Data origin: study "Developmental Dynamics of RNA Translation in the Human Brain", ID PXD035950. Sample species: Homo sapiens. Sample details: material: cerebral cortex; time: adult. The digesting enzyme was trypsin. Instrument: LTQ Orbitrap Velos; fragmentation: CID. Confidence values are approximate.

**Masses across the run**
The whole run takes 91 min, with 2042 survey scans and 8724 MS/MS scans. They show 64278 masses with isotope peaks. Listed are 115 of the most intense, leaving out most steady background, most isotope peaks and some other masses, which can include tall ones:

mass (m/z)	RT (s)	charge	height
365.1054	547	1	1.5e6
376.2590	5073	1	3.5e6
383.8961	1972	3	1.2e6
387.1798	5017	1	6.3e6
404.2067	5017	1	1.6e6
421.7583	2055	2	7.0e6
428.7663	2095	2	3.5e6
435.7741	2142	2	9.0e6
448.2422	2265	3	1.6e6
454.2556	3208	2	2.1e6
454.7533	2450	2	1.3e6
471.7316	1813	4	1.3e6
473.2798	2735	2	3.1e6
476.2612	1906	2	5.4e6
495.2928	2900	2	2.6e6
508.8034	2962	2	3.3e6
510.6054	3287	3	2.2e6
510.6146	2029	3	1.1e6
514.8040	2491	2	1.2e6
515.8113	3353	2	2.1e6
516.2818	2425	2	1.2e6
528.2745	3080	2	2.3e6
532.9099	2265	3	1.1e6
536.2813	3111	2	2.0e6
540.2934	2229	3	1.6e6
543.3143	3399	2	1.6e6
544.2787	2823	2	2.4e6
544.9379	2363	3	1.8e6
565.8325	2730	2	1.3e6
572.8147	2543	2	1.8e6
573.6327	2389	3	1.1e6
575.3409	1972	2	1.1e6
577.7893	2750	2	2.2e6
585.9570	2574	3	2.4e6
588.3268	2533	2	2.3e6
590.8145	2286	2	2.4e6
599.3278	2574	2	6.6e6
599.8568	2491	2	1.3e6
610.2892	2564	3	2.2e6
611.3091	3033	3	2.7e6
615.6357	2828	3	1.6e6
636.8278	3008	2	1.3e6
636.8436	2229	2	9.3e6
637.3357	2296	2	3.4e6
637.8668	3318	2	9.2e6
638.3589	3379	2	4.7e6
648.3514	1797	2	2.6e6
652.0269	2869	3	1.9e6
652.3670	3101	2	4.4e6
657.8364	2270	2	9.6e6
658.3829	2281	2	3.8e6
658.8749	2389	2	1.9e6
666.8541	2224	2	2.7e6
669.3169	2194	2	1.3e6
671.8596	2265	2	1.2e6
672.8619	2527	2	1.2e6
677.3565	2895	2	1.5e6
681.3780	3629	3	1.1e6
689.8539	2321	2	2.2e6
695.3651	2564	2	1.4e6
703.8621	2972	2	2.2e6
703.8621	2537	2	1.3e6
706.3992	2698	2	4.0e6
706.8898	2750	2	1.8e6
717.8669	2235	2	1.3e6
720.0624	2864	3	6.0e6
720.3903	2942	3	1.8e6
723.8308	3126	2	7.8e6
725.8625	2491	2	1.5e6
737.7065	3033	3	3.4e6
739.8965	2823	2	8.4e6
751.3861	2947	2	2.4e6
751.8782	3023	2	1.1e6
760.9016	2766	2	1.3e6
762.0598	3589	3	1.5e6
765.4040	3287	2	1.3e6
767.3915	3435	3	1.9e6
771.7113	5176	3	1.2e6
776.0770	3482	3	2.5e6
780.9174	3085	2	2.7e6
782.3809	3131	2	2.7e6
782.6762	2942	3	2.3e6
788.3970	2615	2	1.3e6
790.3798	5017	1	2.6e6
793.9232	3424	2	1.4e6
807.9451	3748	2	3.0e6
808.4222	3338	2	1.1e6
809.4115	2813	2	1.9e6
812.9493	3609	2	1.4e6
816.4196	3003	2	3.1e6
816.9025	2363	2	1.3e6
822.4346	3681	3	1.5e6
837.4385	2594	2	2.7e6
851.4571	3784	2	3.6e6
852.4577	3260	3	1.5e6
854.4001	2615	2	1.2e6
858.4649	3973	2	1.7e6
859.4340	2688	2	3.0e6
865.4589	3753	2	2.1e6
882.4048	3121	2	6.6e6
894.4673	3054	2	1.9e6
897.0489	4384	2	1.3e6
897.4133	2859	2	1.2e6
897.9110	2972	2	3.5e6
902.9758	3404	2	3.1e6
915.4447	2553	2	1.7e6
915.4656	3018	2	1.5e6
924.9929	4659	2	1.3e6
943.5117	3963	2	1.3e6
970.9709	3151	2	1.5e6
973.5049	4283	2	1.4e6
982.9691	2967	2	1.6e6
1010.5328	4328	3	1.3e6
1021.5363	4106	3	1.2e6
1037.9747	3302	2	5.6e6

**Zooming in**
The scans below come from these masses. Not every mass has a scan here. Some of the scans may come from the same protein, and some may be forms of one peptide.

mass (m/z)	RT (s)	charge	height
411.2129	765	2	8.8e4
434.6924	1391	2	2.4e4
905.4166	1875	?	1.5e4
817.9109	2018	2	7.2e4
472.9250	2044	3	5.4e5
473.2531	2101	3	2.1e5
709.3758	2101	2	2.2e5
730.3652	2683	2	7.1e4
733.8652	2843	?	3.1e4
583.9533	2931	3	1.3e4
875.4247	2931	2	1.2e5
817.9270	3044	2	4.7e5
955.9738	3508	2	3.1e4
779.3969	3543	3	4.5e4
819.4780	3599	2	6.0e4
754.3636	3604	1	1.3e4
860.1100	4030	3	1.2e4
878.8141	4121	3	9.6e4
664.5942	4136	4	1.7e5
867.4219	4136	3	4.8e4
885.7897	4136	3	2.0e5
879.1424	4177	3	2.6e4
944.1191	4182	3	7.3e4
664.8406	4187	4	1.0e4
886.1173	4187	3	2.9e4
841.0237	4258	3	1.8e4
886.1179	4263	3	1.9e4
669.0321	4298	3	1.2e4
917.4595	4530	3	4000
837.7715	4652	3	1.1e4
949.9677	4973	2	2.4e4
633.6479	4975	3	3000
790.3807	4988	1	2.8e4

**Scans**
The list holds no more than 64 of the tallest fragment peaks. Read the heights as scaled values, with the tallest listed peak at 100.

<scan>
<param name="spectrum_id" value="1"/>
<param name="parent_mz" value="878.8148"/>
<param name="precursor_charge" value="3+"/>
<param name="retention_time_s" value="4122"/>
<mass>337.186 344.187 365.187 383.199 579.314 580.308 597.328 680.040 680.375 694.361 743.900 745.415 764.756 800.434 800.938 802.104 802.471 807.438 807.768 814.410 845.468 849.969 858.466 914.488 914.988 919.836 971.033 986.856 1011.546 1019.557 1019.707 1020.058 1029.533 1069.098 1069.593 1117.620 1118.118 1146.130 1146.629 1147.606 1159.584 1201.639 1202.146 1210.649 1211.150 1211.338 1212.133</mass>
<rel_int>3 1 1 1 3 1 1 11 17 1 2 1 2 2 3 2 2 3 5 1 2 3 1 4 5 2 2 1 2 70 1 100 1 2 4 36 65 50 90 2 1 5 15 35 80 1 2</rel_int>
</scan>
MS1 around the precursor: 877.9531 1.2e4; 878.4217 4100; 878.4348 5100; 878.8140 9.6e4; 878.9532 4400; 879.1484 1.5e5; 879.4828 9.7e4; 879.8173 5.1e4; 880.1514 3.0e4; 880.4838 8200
Best match: TLEGPVPLEVIVIDQNDNRPIFR, probability 0.99
Protein: Cadherin-13 (CDH13, P55290)
Peaks accounted for:
344.187,b3
383.199,b4-18
579.314,b6-18
580.308,y9^2
597.328,b6
694.361,y11^2
743.900,y12^2
800.434,y13^2
800.938,y13^2 13C
802.471,y6
807.438,y21^3
807.768,y21^3 13C
849.969,y14^2
914.488,y15^2
914.988,y15^2 13C
971.033,y16^2
1019.557,y17^2
1020.058,y17^2 13C
1069.098,y18^2
1069.593,y18^2 13C
1117.620,y19^2
1118.118,y19^2 13C
1146.130,y20^2
1146.629,y20^2 13C
1159.584,y9
1201.639,y21-18^2
1202.146,y21-17^2
1210.649,y21^2
1211.150,y21^2 13C

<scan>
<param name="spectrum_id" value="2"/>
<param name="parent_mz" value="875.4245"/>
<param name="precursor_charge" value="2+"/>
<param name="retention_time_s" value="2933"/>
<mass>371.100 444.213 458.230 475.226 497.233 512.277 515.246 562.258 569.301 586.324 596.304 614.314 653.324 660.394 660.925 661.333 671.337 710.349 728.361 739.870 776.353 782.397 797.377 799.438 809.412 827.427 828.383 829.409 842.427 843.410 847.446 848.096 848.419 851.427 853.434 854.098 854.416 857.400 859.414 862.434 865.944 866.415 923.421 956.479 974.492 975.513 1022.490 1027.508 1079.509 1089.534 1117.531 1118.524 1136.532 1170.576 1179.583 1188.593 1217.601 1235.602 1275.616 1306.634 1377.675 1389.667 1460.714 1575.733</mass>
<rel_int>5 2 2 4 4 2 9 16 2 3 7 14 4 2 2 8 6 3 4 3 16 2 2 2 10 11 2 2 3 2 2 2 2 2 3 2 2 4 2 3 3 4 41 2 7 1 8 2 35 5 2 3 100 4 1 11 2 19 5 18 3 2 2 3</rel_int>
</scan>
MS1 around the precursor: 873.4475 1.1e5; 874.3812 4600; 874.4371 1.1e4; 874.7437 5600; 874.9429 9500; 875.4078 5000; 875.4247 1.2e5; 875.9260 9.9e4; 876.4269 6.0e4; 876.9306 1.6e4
Best match: GVDTAAVGGVFDVSNADR, probability 0.99
Protein: Creatine kinase B-type (CKB, P12277)
Peaks accounted for:
444.213,b5
475.226,y4
497.233,b6-18
515.246,b6
562.258,y5
596.304,b7-18
614.314,b7
653.324,b8-18
661.333,y6
671.337,b8
710.349,b9-18
728.361,b9
739.870,y15^2
776.353,y7
797.377,y16^2
809.412,b10-18
827.427,b10
866.415,precursor-18^2
923.421,y8
956.479,b11-18
974.492,b11
1022.490,y9
1079.509,y10
1089.534,b12
1118.524,y11-18
1136.532,y11
1170.576,b13-18
1188.593,b13
1217.601,y12-18
1235.602,y12
1275.616,b14
1306.634,y13
1377.675,y14
1389.667,b15
1460.714,b16
1575.733,b17

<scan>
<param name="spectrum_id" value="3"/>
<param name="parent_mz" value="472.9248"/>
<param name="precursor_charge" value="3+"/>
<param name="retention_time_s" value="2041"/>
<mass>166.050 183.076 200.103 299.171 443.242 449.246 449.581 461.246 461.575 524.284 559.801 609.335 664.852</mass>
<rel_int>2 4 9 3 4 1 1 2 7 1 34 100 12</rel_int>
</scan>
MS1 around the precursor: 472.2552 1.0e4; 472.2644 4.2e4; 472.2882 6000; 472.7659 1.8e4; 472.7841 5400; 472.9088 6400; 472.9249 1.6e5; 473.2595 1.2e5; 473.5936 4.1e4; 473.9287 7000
Best match: AQVARPGGDTIFGK, probability 0.60
Protein: Adenosine 5'-monophosphoramidase HINT1 (HINT1, P49773), if the peptide is right
Peaks accounted for:
183.076,b2-17
200.103,b2
299.171,b3
449.246,y13^3
449.581,y13^3 13C
524.284,y10^2
559.801,y11^2
609.335,y12^2
664.852,y13-17^2

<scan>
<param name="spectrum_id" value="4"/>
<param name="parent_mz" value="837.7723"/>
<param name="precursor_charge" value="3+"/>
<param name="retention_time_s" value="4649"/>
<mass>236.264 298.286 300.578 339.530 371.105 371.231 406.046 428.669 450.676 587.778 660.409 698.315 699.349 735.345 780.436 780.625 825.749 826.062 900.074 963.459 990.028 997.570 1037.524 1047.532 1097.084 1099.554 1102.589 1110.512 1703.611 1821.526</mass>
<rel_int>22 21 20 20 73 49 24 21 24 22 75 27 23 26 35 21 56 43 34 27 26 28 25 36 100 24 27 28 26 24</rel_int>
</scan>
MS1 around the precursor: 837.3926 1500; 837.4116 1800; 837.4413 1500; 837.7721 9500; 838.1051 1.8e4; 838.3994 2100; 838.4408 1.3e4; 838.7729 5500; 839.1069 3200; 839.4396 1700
Best match: TLDREVIAVYQLFVETTDVN[Deamidated]GK, probability 0.45
Protein: Cadherin-13 (CDH13, P55290), if the peptide is right
Peaks accounted for:
735.345,y7
963.459,y9
990.028,b17^2
997.570,b9
1047.532,b18^2
1097.084,b19^2
1110.512,y10

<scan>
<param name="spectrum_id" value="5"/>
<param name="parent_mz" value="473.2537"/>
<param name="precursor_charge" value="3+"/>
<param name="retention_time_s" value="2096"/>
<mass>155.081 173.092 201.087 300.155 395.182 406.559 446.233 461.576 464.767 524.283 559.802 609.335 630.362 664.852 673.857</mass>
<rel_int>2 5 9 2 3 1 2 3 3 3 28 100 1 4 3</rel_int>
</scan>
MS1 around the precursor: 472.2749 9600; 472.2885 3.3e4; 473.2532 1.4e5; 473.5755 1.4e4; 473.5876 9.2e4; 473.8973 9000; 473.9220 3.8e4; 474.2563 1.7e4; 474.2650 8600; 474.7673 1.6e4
Best match: AQ[Deamidated]VARPGGDTIFGK, probability 0.90
Protein: Adenosine 5'-monophosphoramidase HINT1 (HINT1, P49773)
Peaks accounted for:
155.081,int(PG)
173.092,a2
201.087,b2
300.155,b3
406.559,y12^3
446.233,y9^2
524.283,y10^2
559.802,y11^2
609.335,y12^2
664.852,y13-18^2
673.857,y13^2

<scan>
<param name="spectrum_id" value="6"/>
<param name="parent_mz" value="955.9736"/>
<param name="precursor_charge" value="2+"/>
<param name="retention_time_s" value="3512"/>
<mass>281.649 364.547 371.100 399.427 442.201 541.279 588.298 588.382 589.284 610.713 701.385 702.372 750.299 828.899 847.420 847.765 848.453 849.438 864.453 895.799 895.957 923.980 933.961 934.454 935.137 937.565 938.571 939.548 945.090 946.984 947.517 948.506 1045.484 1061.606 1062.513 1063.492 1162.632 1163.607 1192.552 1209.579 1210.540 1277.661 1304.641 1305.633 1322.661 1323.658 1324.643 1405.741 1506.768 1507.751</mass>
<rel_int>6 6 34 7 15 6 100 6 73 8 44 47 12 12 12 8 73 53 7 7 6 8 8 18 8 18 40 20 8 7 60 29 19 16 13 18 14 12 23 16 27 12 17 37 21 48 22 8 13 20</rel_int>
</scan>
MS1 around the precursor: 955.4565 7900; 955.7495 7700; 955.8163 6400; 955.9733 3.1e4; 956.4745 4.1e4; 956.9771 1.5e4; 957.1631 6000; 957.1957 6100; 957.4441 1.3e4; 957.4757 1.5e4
Best match: AQGFTEDTIVFLPQ[Deamidated]TDK, probability 0.90
Protein: Prostaglandin-H2 D-isomerase (PTGDS, P41222)
Peaks accounted for:
589.284,y5
702.372,y6
847.420,y15-18^2
849.438,y7
946.984,precursor-18^2
948.506,y8
1045.484,b10-17
1061.606,y9
1062.513,b10
1162.632,y10
1192.552,b11-17
1209.579,b11
1277.661,y11
1304.641,b12-18
1305.633,b12-17
1322.661,b12
1507.751,y13

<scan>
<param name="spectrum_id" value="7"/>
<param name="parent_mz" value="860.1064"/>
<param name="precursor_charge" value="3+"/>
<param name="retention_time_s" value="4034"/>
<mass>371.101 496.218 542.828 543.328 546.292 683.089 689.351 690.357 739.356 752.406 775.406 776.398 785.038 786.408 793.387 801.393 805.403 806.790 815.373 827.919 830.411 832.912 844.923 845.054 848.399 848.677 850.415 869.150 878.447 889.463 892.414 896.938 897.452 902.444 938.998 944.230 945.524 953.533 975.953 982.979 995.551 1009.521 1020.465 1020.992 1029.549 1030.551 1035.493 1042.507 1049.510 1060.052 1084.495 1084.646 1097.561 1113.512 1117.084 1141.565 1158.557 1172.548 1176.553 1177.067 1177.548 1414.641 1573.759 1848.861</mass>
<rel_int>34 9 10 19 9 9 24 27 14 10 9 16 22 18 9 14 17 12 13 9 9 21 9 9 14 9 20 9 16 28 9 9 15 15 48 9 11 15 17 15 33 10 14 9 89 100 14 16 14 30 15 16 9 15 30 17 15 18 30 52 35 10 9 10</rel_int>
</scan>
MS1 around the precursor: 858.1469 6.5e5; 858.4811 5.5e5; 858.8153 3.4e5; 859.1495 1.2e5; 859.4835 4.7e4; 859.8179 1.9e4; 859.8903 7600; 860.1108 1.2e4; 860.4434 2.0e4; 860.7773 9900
Best match: KNEIMVAPDKDYFLIVIQ[Deamidated]NPTE, probability 0.60; or KNEIMVAPDKDYFLIVIQN[Deamidated]PTE, probability 0.10
The site of the modification is ambiguous.
Protein: Dynein light chain roadblock-type 1 (DYNLRB1, Q9NP97), if the peptide is right
Peaks accounted for (first sequence):
786.408,b7
801.393,y7
832.912,b14^2
889.463,b15^2
896.938,y15^2
897.452,y8-17
938.998,b16^2
995.551,b17^2
1060.052,b18^2
1117.084,b19^2

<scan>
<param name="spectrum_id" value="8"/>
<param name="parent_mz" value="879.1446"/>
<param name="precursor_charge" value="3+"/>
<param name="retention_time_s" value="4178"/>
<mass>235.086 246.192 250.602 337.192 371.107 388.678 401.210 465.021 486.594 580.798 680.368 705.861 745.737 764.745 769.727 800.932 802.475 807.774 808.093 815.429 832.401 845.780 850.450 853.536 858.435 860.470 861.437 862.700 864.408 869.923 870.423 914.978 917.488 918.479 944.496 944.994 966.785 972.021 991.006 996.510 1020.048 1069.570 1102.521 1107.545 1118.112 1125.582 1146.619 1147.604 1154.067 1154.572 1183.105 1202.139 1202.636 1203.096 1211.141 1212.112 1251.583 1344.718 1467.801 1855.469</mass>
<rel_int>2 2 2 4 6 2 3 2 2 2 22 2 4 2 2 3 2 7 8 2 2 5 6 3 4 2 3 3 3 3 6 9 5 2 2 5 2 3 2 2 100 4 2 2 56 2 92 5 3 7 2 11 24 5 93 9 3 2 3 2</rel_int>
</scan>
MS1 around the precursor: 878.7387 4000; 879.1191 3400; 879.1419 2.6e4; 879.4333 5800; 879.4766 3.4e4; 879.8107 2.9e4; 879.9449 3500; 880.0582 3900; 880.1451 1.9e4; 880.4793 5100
Relative to scan 1, this peptide measures about 0.99 Da heavier. The peaks in common include scan 1's y6. Shifted by that mass, divided by the ion's charge: that scan's y9^2 to 580.798, y13^2 to 800.932, y14^2 to 850.450, y15^2 to 914.978, y17^2 to 1020.048.
Best match: TLEGPVPLEVIVIDQN[Deamidated]DNRPIFR, probability 0.55; or TLEGPVPLEVIVIDQ[Deamidated]NDNRPIFR, probability 0.35; or TLEGPVPLEVIVIDQNDN[Deamidated]RPIFR, probability 0.10
The site of the modification is ambiguous.
Protein: Cadherin-13 (CDH13, P55290)
Peaks accounted for (first sequence):
401.210,b4
580.798,y9^2
764.745,y20^3
800.932,y13^2
802.475,y6
850.450,y14^2
914.978,y15^2
917.488,y7
918.479,b9-18
1020.048,y17^2
1069.570,y18^2
1118.112,y19^2
1146.619,y20^2
1202.139,y21-18^2
1202.636,y21-17^2
1211.141,y21^2

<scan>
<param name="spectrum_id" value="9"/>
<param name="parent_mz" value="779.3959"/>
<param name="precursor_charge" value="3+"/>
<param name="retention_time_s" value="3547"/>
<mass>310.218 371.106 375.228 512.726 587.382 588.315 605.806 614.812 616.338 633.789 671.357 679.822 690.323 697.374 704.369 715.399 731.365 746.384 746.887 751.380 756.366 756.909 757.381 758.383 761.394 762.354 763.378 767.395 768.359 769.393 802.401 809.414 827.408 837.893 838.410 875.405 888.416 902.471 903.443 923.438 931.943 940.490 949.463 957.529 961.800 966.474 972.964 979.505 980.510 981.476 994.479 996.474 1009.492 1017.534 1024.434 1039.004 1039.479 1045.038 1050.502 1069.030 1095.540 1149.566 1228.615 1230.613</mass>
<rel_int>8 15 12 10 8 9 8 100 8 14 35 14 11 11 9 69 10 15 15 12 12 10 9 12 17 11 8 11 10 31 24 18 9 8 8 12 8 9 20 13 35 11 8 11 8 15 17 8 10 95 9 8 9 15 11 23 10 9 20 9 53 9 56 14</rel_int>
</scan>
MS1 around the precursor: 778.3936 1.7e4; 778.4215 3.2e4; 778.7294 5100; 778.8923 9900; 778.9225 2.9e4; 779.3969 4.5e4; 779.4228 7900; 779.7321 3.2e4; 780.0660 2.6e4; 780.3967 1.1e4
Best match: none found

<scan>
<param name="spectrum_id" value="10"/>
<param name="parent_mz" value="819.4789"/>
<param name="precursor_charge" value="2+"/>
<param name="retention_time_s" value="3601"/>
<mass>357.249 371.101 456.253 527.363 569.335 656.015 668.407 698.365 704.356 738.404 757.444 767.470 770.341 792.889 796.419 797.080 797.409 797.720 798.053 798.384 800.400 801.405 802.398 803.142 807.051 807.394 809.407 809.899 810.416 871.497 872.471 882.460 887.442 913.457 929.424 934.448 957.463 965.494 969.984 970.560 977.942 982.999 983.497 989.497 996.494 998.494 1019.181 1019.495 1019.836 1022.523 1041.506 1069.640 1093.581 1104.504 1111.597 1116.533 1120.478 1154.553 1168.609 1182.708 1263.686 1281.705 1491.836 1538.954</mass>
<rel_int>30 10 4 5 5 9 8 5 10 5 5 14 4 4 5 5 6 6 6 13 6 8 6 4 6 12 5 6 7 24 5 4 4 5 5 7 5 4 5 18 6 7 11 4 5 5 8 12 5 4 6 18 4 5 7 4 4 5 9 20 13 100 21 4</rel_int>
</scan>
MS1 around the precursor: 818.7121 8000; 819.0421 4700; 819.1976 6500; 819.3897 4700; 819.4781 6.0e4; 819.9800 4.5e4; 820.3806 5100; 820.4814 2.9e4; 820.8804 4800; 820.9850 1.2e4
Best match: GVQ[Deamidated]GIIVVNTEGIPIK, probability 0.95
Protein: Dynein light chain roadblock-type 1 (DYNLRB1, Q9NP97)
Peaks accounted for:
357.249,y3
456.253,b5
527.363,y5
569.335,b6
668.407,b7
757.444,y7
767.470,b8
871.497,y8
970.560,y9
1069.640,y10
1093.581,b11-18
1111.597,b11
1168.609,b12
1182.708,y11
1263.686,b13-18
1281.705,b13
1491.836,b15

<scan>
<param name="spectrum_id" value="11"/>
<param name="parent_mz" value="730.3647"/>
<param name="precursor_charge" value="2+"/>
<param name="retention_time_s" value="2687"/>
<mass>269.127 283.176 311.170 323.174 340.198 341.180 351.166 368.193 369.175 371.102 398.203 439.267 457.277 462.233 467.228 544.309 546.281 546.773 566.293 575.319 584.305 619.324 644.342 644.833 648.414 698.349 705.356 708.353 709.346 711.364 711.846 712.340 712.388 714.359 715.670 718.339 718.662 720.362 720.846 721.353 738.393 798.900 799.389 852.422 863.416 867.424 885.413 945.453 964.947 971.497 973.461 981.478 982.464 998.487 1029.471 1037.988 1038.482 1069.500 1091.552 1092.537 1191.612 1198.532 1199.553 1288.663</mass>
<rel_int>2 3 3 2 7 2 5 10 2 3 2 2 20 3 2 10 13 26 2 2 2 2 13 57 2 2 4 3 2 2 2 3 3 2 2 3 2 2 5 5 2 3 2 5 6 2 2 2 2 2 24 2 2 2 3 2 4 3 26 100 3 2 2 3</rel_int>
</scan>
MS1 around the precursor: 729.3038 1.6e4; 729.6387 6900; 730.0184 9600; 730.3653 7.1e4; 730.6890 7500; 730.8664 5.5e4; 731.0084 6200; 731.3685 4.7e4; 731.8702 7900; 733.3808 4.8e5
Best match: GNPVPQQ[Deamidated]YLWEK, probability 0.95; or GNPVPQ[Deamidated]QYLWEK, probability 0.05
The site of the modification is ambiguous.
Protein: Cell adhesion molecule 3 (CADM3, Q8N126)
Peaks accounted for (first sequence):
269.127,b3
311.170,int(NPV)
340.198,a4
351.166,b4-17
368.193,b4
462.233,y3
546.773,y8^2
575.319,y4
644.833,y10^2
720.362,y5-18
721.353,precursor-18^2
738.393,y5
867.424,y6
885.413,b8
981.478,b9-17
998.487,b9
1092.537,y8
1191.612,y9
1288.663,y10

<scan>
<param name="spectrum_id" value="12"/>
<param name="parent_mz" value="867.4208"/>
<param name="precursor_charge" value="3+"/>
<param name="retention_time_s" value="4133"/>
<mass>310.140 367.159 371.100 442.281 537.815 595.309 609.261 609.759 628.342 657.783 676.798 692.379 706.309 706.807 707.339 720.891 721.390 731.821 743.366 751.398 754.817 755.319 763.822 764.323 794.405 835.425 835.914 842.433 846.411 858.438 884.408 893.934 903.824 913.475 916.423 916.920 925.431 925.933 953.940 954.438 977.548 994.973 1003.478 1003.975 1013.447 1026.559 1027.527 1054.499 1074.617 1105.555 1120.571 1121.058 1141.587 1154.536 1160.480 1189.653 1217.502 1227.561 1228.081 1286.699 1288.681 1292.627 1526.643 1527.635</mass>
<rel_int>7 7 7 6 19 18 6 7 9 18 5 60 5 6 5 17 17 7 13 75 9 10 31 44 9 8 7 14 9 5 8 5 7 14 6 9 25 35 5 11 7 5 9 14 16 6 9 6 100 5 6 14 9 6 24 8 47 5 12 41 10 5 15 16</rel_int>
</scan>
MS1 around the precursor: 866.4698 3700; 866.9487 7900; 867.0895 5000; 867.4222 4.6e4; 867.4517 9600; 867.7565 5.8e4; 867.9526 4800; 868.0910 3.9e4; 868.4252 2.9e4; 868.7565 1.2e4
Best match: SSWWTHVEM[Oxidation]GPPDPILGVTEAFK, probability 0.99
Protein: Aspartate aminotransferase, mitochondrial (GOT2, P00505)
Peaks accounted for:
310.140,int(PPD)
367.159,int(GPPD)
537.815,y10^2
595.309,y5
609.261,b10^2
609.759,b10^2 13C
657.783,b11^2
692.379,y13^2
706.309,b12^2
706.807,b12^2 13C
720.891,y14^2
721.390,y14^2 13C
751.398,y7
754.817,b13-18^2
755.319,b13-18^2 13C
763.822,b13^2
764.323,b13^2 13C
794.405,y15^2
884.408,b7
916.423,b16-18^2
916.920,b16-18^2 13C
925.431,b16^2
925.933,b16^2 13C
953.940,b17^2
1003.478,b18^2
1003.975,b18^2 13C
1013.447,b8
1027.527,y19^2
1074.617,y10
1120.571,y20^2
1160.480,b9
1189.653,y11
1217.502,b10
1227.561,b22^2
1286.699,y12
1526.643,b13
1527.635,b13 13C

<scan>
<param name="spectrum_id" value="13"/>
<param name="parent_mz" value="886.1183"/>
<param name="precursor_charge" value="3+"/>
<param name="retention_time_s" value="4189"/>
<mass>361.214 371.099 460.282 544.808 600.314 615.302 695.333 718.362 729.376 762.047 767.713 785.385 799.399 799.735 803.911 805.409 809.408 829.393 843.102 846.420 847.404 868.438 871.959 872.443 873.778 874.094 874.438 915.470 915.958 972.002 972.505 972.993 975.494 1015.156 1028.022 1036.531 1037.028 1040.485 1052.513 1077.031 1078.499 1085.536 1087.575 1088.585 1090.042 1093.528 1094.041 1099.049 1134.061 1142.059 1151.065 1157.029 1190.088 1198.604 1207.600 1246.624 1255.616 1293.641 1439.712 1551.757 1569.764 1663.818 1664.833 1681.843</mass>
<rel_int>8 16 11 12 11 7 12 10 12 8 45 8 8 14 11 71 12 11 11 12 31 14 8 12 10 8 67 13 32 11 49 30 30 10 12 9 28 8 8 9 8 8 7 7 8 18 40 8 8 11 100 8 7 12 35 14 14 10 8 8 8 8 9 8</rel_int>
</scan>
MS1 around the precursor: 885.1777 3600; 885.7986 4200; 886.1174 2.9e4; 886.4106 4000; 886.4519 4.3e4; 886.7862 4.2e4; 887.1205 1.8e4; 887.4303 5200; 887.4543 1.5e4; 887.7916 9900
Best match: ELINNELSHFLEEIKEQ[Deamidated]EVVDK, probability 0.95
Protein: Protein S100-B (S100B, P04271)
Peaks accounted for:
361.214,y3
460.282,y4
600.314,y10-18^2
695.333,b6-18
718.362,y6
767.713,y19^3
803.911,y13^2
805.409,y20^3
809.408,b7-17
829.393,y7-18
843.102,y21^3
847.404,y7
872.443,y14^2
915.958,y15^2
972.505,y16^2
975.494,y8
1028.022,y17-18^2
1037.028,y17^2
1085.536,y18-17^2
1088.585,y9
1090.042,b18-18^2
1094.041,y18^2
1099.049,b18^2
1142.059,y19-18^2
1151.065,y19^2
1198.604,y20-18^2
1207.600,y20^2
1246.624,b21-18^2
1255.616,b21^2
1293.641,b11-17
1439.712,b12
1551.757,b13-17
1663.818,b14-18
1664.833,b14-17
1681.843,b14

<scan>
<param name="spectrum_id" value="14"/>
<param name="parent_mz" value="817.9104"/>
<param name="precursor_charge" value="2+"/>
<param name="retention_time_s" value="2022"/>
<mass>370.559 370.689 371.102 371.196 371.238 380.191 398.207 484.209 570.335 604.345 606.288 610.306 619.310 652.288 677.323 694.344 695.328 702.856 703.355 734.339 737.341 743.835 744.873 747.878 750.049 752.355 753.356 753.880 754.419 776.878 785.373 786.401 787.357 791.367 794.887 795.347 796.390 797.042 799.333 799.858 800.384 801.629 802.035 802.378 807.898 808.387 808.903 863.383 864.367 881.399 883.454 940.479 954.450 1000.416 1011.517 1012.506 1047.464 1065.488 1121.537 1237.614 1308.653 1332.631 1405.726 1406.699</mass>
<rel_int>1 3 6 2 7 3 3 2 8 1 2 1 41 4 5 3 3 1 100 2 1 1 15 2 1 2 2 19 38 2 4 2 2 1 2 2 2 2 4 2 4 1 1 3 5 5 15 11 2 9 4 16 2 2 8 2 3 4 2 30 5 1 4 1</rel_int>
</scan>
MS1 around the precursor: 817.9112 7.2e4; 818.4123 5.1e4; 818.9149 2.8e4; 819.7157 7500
Best match: GATPAPQ[Deamidated]AGEPSPGLGAR, probability 0.98
Protein: Reticulon-1 (RTN1, Q16799)
Peaks accounted for:
380.191,b5-18
570.335,y6
606.288,b7-18
610.306,y13-18^2
619.310,y13^2
677.323,b8-18
694.344,y15-18^2
695.328,b8
703.355,y15^2
734.339,b9-18
744.873,y16-18^2
752.355,b9
753.880,y16^2
754.419,y8
808.903,precursor-18^2
863.383,b10-18
864.367,b10-17
881.399,b10
883.454,y9
940.479,y10
1011.517,y11
1047.464,b12-18
1065.488,b12
1237.614,y13
1308.653,y14
1332.631,b15

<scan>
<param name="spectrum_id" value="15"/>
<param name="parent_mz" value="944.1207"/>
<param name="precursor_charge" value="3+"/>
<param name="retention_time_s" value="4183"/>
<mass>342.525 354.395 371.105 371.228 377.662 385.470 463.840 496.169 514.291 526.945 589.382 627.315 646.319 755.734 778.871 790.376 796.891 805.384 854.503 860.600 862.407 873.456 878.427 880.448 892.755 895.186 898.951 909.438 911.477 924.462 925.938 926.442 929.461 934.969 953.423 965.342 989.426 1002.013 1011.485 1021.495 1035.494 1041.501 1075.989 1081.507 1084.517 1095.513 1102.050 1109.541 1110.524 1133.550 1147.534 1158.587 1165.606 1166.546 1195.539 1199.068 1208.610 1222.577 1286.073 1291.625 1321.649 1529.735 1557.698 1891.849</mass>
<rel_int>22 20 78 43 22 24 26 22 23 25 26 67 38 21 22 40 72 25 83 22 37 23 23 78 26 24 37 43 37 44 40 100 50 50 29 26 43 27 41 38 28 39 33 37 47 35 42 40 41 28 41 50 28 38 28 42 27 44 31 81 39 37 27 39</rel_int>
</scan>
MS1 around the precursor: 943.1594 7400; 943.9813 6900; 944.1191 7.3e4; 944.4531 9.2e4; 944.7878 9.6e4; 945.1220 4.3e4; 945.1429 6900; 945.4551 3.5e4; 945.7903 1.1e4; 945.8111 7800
Best match: VGNVEYFGLGN[Deamidated]SPGFPLQYYPYYGK, probability 0.45; or VGN[Deamidated]VEYFGLGNSPGFPLQYYPYYGK, probability 0.30
The site of the modification is ambiguous.
Protein: Sodium/potassium-transporting ATPase subunit beta-1 (ATP1B1, P05026), if the peptide is right
Peaks accounted for (first sequence):
627.315,y5
646.319,y10^2
790.376,y6
796.891,y13^2
926.442,y16^2
953.423,y7
1011.485,y18^2
1081.507,y8
1166.546,y20^2
1222.577,y21-17^2
1291.625,y10

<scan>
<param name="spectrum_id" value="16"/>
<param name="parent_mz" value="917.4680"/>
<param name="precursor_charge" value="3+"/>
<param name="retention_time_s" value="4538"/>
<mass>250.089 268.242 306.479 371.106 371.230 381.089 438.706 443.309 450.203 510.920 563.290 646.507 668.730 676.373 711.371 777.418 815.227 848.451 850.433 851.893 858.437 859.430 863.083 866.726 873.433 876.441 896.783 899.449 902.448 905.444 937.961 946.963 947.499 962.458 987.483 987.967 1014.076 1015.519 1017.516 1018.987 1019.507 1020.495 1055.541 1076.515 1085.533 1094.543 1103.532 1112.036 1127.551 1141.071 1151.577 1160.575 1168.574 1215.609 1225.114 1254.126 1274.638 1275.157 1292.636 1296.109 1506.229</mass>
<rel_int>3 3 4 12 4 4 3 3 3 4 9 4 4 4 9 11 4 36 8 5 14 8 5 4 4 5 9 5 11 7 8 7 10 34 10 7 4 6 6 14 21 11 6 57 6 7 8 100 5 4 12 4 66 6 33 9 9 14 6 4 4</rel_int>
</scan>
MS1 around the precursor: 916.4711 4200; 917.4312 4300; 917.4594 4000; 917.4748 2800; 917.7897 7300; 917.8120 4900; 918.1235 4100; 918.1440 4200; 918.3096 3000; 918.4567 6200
Best match: TTVLLADINDFN[Deamidated]TVNEIYKQYFK, probability 0.35; or TTVLLADINDFNTVN[Deamidated]EIYKQYFK, probability 0.20; or TTVLLADINDFNTVNEIYKQ[Deamidated]YFK, probability 0.15; or TTVLLADIN[Deamidated]DFNTVNEIYKQYFK, probability 0.15
The site of the modification is ambiguous.
Protein: 2-iminobutanoate/2-iminopropanoate deaminase (RIDA, P52758)
Peaks accounted for (first sequence):
859.430,y6-17
905.444,y14^2
962.458,y15^2
1018.987,y16^2
1076.515,y17^2
1103.532,y18-17^2
1112.036,y18^2
1168.574,y19^2
1215.609,y9-17
1225.114,y20^2
1274.638,y21^2

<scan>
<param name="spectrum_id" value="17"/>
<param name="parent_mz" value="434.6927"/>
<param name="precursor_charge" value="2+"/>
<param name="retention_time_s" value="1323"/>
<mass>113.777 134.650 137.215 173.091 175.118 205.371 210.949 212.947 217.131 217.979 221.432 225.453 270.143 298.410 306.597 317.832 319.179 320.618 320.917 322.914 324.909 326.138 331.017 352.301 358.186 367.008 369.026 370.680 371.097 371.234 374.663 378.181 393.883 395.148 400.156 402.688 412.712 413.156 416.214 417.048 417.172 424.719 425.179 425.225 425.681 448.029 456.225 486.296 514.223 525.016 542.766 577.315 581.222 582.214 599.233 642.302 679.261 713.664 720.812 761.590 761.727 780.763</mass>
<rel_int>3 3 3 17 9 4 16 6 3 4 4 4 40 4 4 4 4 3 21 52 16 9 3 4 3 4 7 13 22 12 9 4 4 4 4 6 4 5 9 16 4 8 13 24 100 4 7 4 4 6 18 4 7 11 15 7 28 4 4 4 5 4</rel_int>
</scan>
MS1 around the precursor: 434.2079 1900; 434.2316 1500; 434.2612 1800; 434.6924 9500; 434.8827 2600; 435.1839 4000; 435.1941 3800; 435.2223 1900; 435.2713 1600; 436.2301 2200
Best match: QM[Oxidation]HWPPG, probability 0.90
Protein: Adenosine 5'-monophosphoramidase HINT1 (HINT1, P49773)
Peaks accounted for:
173.091,y2
270.143,y3
395.148,b3-18
402.688,precursor-64^2
413.156,b3
425.681,precursor-18^2
456.225,y4
581.222,b4-18
582.214,b4-17
599.233,b4
679.261,b5-17

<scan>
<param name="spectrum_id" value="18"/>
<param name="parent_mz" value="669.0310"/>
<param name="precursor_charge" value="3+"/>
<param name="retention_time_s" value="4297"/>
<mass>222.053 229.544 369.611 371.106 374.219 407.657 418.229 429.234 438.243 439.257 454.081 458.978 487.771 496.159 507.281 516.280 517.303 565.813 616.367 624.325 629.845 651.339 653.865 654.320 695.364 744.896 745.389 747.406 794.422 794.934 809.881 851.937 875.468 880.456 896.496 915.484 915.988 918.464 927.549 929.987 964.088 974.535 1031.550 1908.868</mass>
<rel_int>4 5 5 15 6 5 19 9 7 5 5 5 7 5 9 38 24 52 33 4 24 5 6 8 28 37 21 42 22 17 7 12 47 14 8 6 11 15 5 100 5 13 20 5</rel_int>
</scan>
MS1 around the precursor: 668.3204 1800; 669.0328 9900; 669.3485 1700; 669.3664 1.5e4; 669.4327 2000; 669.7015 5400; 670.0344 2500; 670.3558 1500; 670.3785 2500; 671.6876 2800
Best match: RLGFSEVELVQMVVDGVK, probability 0.99
Protein: Creatine kinase B-type (CKB, P12277)
Peaks accounted for:
418.229,y4
429.234,y8-18^2
487.771,y9^2
516.280,b9^2
517.303,y5
565.813,b10^2
616.367,y6
629.845,b11^2
695.364,b12^2
744.896,b13^2
747.406,y7
794.422,b14^2
851.937,b15^2
875.468,y8
880.456,b16^2
915.988,y17-18^2
918.464,b8
929.987,b17^2
974.535,y9
1031.550,b9

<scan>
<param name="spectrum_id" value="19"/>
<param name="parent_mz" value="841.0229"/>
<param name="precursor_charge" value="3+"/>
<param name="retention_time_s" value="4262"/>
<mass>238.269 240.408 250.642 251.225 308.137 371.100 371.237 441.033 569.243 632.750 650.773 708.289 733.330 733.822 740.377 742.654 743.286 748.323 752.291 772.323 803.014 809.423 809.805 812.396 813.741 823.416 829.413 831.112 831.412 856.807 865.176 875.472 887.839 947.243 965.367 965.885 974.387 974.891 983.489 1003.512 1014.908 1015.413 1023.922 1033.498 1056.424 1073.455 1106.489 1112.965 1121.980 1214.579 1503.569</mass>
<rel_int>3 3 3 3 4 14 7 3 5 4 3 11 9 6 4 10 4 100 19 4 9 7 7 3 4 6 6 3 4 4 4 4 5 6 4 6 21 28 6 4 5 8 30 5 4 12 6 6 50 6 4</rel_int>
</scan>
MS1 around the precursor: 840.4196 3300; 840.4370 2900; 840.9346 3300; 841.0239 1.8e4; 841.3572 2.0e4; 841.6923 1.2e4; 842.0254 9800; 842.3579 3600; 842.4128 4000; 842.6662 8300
Best match: DYPVVSIEDPFDQDDWAAWSK, carrying a calcium ion in place of two protons (+37.947 Da) at an undetermined site, probability 0.40
Protein: Gamma-enolase (ENO2, P09104), if the peptide is right
Peaks accounted for:
748.323,y19^3
809.805,y13^2
974.387,y16^2
974.891,y16^2 13C
1014.908,y17-18^2
1015.413,y17-17^2
1023.922,y17^2
1056.424,b9
1073.455,y18^2
1106.489,y9
1121.980,y19^2

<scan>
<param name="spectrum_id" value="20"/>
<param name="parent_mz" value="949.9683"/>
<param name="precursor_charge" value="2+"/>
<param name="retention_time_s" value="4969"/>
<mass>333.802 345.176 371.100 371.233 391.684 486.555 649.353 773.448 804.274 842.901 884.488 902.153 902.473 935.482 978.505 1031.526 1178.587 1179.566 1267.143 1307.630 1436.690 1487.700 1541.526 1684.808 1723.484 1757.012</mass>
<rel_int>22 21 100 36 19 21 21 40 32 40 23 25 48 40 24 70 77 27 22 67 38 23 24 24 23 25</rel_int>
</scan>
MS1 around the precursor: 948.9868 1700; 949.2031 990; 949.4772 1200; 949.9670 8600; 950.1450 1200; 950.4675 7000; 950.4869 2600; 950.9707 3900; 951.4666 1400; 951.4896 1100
Best match: TITFEQ[Deamidated]FQ[Deamidated]EALEELAK, probability 0.90
Protein: Tubulin polymerization-promoting protein (TPPP, O94811)
Peaks accounted for:
773.448,y7
842.901,y14^2
884.488,y8-18
902.473,y8
1031.526,y9
1178.587,y10
1307.630,y11
1436.690,y12
1684.808,y14

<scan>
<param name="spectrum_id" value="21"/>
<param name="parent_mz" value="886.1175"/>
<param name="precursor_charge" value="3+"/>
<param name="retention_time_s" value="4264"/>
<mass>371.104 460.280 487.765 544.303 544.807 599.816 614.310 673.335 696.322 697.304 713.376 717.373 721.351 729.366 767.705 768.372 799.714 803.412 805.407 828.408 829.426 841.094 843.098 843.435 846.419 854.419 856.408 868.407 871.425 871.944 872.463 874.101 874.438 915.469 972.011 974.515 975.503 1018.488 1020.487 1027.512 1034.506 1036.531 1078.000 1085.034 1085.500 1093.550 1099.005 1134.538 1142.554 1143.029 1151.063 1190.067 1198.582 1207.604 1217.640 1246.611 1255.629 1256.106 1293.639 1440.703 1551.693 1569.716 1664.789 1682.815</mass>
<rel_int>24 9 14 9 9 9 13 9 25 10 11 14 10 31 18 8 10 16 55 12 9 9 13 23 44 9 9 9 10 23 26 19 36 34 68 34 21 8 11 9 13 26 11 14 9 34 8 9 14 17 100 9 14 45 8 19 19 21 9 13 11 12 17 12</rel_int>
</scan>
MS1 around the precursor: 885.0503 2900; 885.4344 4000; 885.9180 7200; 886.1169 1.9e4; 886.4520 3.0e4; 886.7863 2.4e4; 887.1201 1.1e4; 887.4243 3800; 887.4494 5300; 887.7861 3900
The same precursor as scan 13. A modification may sit on another residue here, which would move the fragments between the two sites. The peaks in common include that scan's b21^2, y4, y19^2, y20^2, y20^3 and y21^3.
Best match: ELIN[Deamidated]NELSHFLEEIKEQEVVDK, probability 0.95
Protein: Protein S100-B (S100B, P04271)
Peaks accounted for:
460.280,y4
487.765,y8^2
544.303,y9^2
544.807,y9^2 13C
599.816,y10-18^2
673.335,y11^2
696.322,b6-18
697.304,b6-17
717.373,y6
803.412,y13^2
805.407,y20^3
828.408,y7-18
843.098,y21^3
843.435,y21^3 13C
846.419,y7
871.944,y14^2
915.469,y15^2
972.011,y16^2
974.515,y8
1027.512,y17-18^2
1034.506,b17^2
1036.531,y17^2
1085.034,y18-17^2
1093.550,y18^2
1142.554,y19-17^2
1151.063,y19^2
1198.582,b10
1207.604,y20^2
1246.611,b21-18^2
1255.629,b21^2
1293.639,b11-18
1440.703,b12
1569.716,b13
1664.789,b14-18
1682.815,b14

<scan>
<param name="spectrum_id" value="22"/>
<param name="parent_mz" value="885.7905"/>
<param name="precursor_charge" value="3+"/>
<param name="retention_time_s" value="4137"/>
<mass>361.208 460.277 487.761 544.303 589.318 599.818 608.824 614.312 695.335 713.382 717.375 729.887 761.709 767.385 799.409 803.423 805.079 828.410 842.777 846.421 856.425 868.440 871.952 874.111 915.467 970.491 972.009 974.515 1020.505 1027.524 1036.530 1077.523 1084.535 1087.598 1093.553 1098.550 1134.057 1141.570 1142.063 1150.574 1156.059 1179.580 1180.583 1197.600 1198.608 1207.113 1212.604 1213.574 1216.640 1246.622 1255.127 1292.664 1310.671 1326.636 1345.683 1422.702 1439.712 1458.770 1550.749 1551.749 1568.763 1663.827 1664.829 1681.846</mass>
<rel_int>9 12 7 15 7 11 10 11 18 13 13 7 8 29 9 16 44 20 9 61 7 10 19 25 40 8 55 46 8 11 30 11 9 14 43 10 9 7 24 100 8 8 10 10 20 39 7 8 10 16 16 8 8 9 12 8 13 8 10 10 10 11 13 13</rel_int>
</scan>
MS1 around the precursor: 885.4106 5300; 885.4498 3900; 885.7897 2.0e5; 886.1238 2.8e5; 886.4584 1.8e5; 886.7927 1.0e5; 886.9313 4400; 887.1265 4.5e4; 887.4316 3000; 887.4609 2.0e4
Compared with scan 21, this peptide measures about 0.98 Da lighter. Recurring here: scan 21's y8^2, y9^2, y13^2, y14^2, y15^2, y16^2, y17^2 and y18^2. Moved by the same mass, divided by the ion's charge: that scan's b10 to 1197.600, b12 to 1439.712, b13 to 1568.763, b14 to 1681.846, b21^2 to 1255.127.
Best match: ELINNELSHFLEEIKEQEVVDK, probability 0.99
Protein: Protein S100-B (S100B, P04271)
Peaks accounted for:
361.208,y3
460.277,y4
487.761,y8^2
544.303,y9^2
589.318,y5
599.818,y10-18^2
608.824,y10^2
695.335,b6-18
717.375,y6
729.887,y12^2
767.385,y19^3
803.423,y13^2
805.079,y20^3
828.410,y7-18
842.777,y21^3
846.421,y7
871.952,y14^2
915.467,y15^2
972.009,y16^2
974.515,y8
1027.524,y17-18^2
1036.530,y17^2
1087.598,y9
1093.553,y18^2
1098.550,b18^2
1141.570,y19-18^2
1142.063,y19-17^2
1150.574,y19^2
1179.580,b10-18
1180.583,b10-18 13C
1197.600,b10
1207.113,y20^2
1216.640,y10
1246.622,b21-17^2
1255.127,b21^2
1292.664,b11-18
1310.671,b11
1345.683,y11
1422.702,b12-17
1439.712,b12
1458.770,y12
1550.749,b13-18
1551.749,b13-18 13C
1568.763,b13
1663.827,b14-18
1664.829,b14-17
1681.846,b14

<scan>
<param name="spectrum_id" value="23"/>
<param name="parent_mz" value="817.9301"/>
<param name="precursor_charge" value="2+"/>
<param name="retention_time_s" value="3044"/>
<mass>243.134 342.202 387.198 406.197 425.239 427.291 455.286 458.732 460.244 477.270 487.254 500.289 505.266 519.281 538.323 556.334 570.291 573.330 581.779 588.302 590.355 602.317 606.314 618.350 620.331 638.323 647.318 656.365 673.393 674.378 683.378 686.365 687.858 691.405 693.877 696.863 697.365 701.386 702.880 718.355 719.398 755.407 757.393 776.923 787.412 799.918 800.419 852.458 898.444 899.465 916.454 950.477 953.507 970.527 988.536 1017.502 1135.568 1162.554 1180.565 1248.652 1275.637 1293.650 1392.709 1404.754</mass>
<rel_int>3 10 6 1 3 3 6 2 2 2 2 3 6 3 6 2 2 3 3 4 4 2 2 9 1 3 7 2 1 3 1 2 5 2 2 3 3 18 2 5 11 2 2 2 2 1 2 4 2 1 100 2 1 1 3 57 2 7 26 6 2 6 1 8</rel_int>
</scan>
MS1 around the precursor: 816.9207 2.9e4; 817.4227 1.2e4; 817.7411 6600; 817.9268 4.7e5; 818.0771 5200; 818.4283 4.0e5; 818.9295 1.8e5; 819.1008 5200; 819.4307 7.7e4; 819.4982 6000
Best match: IEVLYTPTAM[Oxidation]IRPD, probability 0.99
Protein: Cell adhesion molecule 3 (CADM3, Q8N126)
Peaks accounted for:
243.134,b2
342.202,b3
387.198,y3
427.291,a4
455.286,b4
458.732,y8^2
477.270,int(VLYT)
505.266,int(EVLY)
581.779,y10-18^2
590.355,a5
618.350,b5
638.323,y11-18^2
647.318,y5
686.365,int(PTAM[Oxidation]IR)
687.858,y12-18^2
691.405,a6
693.877,b12-18^2
696.863,y12^2
697.365,y12^2 13C
701.386,b6-18
702.880,b12^2
718.355,y6
719.398,b6
755.407,y7-64
852.458,y8-64
898.444,y8-18
916.454,y8
953.507,y9-64
970.527,b9-18
988.536,b9
1017.502,y9
1135.568,b10
1162.554,y10-18
1180.565,y10
1248.652,b11
1275.637,y11-18
1293.650,y11
1392.709,y12
1404.754,b12

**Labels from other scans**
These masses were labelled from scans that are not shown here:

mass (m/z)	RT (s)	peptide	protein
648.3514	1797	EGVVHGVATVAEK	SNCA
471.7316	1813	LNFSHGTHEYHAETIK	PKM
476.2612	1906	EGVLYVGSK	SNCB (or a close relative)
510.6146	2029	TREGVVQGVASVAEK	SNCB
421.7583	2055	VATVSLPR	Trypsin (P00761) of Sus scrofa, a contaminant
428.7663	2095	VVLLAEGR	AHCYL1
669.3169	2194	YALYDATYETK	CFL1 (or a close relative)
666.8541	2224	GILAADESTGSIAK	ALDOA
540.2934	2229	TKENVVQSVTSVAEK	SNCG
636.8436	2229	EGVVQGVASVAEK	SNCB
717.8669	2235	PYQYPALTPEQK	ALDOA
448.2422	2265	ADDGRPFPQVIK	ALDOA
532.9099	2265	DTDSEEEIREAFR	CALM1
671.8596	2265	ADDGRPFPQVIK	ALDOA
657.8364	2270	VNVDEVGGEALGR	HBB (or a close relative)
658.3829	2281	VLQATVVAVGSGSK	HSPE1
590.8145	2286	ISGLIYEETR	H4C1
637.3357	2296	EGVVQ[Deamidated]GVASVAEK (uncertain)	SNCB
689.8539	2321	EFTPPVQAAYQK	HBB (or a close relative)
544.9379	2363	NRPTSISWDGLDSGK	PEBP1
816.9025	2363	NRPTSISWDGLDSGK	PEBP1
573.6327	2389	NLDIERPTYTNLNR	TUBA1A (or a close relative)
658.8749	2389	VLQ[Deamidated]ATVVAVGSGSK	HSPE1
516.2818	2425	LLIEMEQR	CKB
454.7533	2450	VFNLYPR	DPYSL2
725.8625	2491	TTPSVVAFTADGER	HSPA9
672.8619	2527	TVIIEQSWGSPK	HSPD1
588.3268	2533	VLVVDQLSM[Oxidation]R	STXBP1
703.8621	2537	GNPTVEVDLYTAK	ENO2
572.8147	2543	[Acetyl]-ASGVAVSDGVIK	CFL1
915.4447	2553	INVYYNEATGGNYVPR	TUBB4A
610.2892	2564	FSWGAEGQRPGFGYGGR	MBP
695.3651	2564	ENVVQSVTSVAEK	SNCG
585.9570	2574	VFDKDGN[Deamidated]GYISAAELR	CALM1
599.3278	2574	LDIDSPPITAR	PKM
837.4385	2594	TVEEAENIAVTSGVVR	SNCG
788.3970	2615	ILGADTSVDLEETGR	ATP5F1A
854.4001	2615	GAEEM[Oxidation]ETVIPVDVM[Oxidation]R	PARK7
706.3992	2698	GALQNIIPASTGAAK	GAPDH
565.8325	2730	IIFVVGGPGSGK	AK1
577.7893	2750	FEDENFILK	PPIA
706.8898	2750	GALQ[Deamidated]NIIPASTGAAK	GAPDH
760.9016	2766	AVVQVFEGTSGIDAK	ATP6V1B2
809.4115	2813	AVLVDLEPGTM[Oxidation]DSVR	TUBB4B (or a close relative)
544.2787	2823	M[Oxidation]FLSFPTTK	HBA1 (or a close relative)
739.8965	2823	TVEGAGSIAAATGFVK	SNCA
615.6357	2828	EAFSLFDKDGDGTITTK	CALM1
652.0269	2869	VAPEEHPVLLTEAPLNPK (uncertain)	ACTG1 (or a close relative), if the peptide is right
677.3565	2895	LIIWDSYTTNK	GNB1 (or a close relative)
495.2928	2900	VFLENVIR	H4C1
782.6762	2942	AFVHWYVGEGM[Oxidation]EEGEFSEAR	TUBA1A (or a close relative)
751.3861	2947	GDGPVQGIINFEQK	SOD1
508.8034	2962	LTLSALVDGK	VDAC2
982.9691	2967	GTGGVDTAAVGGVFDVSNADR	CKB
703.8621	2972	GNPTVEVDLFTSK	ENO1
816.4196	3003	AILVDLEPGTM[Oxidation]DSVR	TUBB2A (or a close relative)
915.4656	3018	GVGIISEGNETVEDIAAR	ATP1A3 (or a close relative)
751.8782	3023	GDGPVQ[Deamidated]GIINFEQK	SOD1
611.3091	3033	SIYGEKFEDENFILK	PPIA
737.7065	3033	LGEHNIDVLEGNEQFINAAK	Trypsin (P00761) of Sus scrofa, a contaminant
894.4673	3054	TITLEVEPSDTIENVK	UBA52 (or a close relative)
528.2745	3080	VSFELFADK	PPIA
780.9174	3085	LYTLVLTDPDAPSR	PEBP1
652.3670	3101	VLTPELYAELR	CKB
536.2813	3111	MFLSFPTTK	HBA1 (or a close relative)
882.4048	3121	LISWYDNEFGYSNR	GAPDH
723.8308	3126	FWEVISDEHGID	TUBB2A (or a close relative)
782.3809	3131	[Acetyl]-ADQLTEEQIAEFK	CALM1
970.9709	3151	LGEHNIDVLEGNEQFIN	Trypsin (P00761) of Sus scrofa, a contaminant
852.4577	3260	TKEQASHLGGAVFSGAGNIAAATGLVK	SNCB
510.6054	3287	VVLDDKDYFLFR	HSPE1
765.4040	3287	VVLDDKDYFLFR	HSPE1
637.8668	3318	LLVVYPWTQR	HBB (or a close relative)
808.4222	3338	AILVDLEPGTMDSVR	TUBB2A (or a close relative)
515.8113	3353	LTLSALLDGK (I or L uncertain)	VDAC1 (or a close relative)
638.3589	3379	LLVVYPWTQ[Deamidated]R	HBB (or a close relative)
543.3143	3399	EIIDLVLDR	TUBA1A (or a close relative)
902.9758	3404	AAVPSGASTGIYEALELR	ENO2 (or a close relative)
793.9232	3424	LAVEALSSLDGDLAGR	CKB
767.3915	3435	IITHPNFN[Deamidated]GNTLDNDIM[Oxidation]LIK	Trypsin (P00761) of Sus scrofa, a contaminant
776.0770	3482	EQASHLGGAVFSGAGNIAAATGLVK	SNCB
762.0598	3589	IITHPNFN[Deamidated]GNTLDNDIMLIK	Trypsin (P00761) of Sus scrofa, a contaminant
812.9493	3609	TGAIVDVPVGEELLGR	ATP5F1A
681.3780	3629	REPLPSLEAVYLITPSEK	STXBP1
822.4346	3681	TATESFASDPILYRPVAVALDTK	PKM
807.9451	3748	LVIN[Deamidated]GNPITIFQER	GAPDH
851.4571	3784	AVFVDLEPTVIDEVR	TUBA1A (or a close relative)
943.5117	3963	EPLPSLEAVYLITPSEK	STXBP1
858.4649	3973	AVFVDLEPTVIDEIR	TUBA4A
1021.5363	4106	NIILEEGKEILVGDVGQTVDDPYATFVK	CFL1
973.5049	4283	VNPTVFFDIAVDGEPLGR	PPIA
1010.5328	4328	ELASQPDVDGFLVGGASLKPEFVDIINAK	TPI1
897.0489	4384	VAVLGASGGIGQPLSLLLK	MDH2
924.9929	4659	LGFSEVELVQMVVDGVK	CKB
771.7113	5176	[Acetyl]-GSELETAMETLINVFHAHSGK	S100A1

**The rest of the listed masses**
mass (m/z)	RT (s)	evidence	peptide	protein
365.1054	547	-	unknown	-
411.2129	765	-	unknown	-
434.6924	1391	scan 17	QM[Oxidation]HWPPG	HINT1
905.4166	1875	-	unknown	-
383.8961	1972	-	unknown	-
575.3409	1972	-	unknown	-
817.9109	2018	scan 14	GATPAPQ[Deamidated]AGEPSPGLGAR	RTN1
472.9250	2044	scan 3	AQVARPGGDTIFGK (uncertain)	HINT1, if the peptide is right
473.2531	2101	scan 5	AQ[Deamidated]VARPGGDTIFGK	HINT1
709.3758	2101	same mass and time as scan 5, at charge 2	AQ[Deamidated]VARPGGDTIFGK	HINT1
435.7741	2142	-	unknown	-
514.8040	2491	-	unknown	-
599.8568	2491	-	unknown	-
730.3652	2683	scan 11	GNPVPQQ[Deamidated]YLWEK (site uncertain)	CADM3
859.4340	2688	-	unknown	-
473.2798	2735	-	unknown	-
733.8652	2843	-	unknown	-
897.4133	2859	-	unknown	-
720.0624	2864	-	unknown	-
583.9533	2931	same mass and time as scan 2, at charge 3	GVDTAAVGGVFDVSNADR	CKB
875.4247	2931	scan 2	GVDTAAVGGVFDVSNADR	CKB
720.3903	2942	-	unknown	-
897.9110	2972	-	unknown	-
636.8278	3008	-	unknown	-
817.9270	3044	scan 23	IEVLYTPTAM[Oxidation]IRPD	CADM3
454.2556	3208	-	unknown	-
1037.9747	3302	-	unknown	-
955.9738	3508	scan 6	AQGFTEDTIVFLPQ[Deamidated]TDK	PTGDS
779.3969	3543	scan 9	unknown	-
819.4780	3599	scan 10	GVQ[Deamidated]GIIVVNTEGIPIK	DYNLRB1
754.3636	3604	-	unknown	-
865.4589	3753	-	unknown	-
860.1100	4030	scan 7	KNEIMVAPDKDYFLIVIQ[Deamidated]NPTE (uncertain)	DYNLRB1, if the peptide is right
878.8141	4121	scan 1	TLEGPVPLEVIVIDQNDNRPIFR	CDH13
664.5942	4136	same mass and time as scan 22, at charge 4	ELINNELSHFLEEIKEQEVVDK	S100B
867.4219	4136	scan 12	SSWWTHVEM[Oxidation]GPPDPILGVTEAFK	GOT2
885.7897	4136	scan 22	ELINNELSHFLEEIKEQEVVDK	S100B
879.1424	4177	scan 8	TLEGPVPLEVIVIDQN[Deamidated]DNRPIFR (site uncertain)	CDH13
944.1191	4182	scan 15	VGNVEYFGLGN[Deamidated]SPGFPLQYYPYYGK (only a guess)	ATP1B1, if the peptide is right
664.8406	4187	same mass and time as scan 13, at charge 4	ELINNELSHFLEEIKEQ[Deamidated]EVVDK	S100B
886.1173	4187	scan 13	ELINNELSHFLEEIKEQ[Deamidated]EVVDK	S100B
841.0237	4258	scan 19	DYPVVSIEDPFDQDDWAAWSK, carrying a calcium ion in place of two protons (+37.947 Da) at an undetermined site (only a guess)	ENO2, if the peptide is right
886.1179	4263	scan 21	ELIN[Deamidated]NELSHFLEEIKEQEVVDK	S100B
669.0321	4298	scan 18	RLGFSEVELVQMVVDGVK	CKB
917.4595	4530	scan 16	TTVLLADINDFN[Deamidated]TVNEIYKQYFK (site uncertain)	RIDA
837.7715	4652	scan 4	TLDREVIAVYQLFVETTDVN[Deamidated]GK (only a guess)	CDH13, if the peptide is right
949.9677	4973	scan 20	TITFEQ[Deamidated]FQ[Deamidated]EALEELAK	TPPP
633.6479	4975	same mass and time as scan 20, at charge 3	TITFEQ[Deamidated]FQ[Deamidated]EALEELAK	TPPP
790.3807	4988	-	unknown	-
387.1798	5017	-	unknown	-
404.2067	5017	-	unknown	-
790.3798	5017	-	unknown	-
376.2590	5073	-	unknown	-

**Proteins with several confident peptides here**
- Scans 2 and 18: 2 peptides of Creatine kinase B-type (CKB, P12277). These scans cover residues 324-358 of its 381 residues.
- Scans 5 and 17: 2 peptides of Adenosine 5'-monophosphoramidase HINT1 (HINT1, P49773). These scans cover residues 8-21 and 120-126 of its 126 residues. Scan 3 may belong here too.
- Scans 11 and 23: 2 peptides of Cell adhesion molecule 3 (CADM3, Q8N126). These scans cover residues 227-240 and 258-269 of its 398 residues.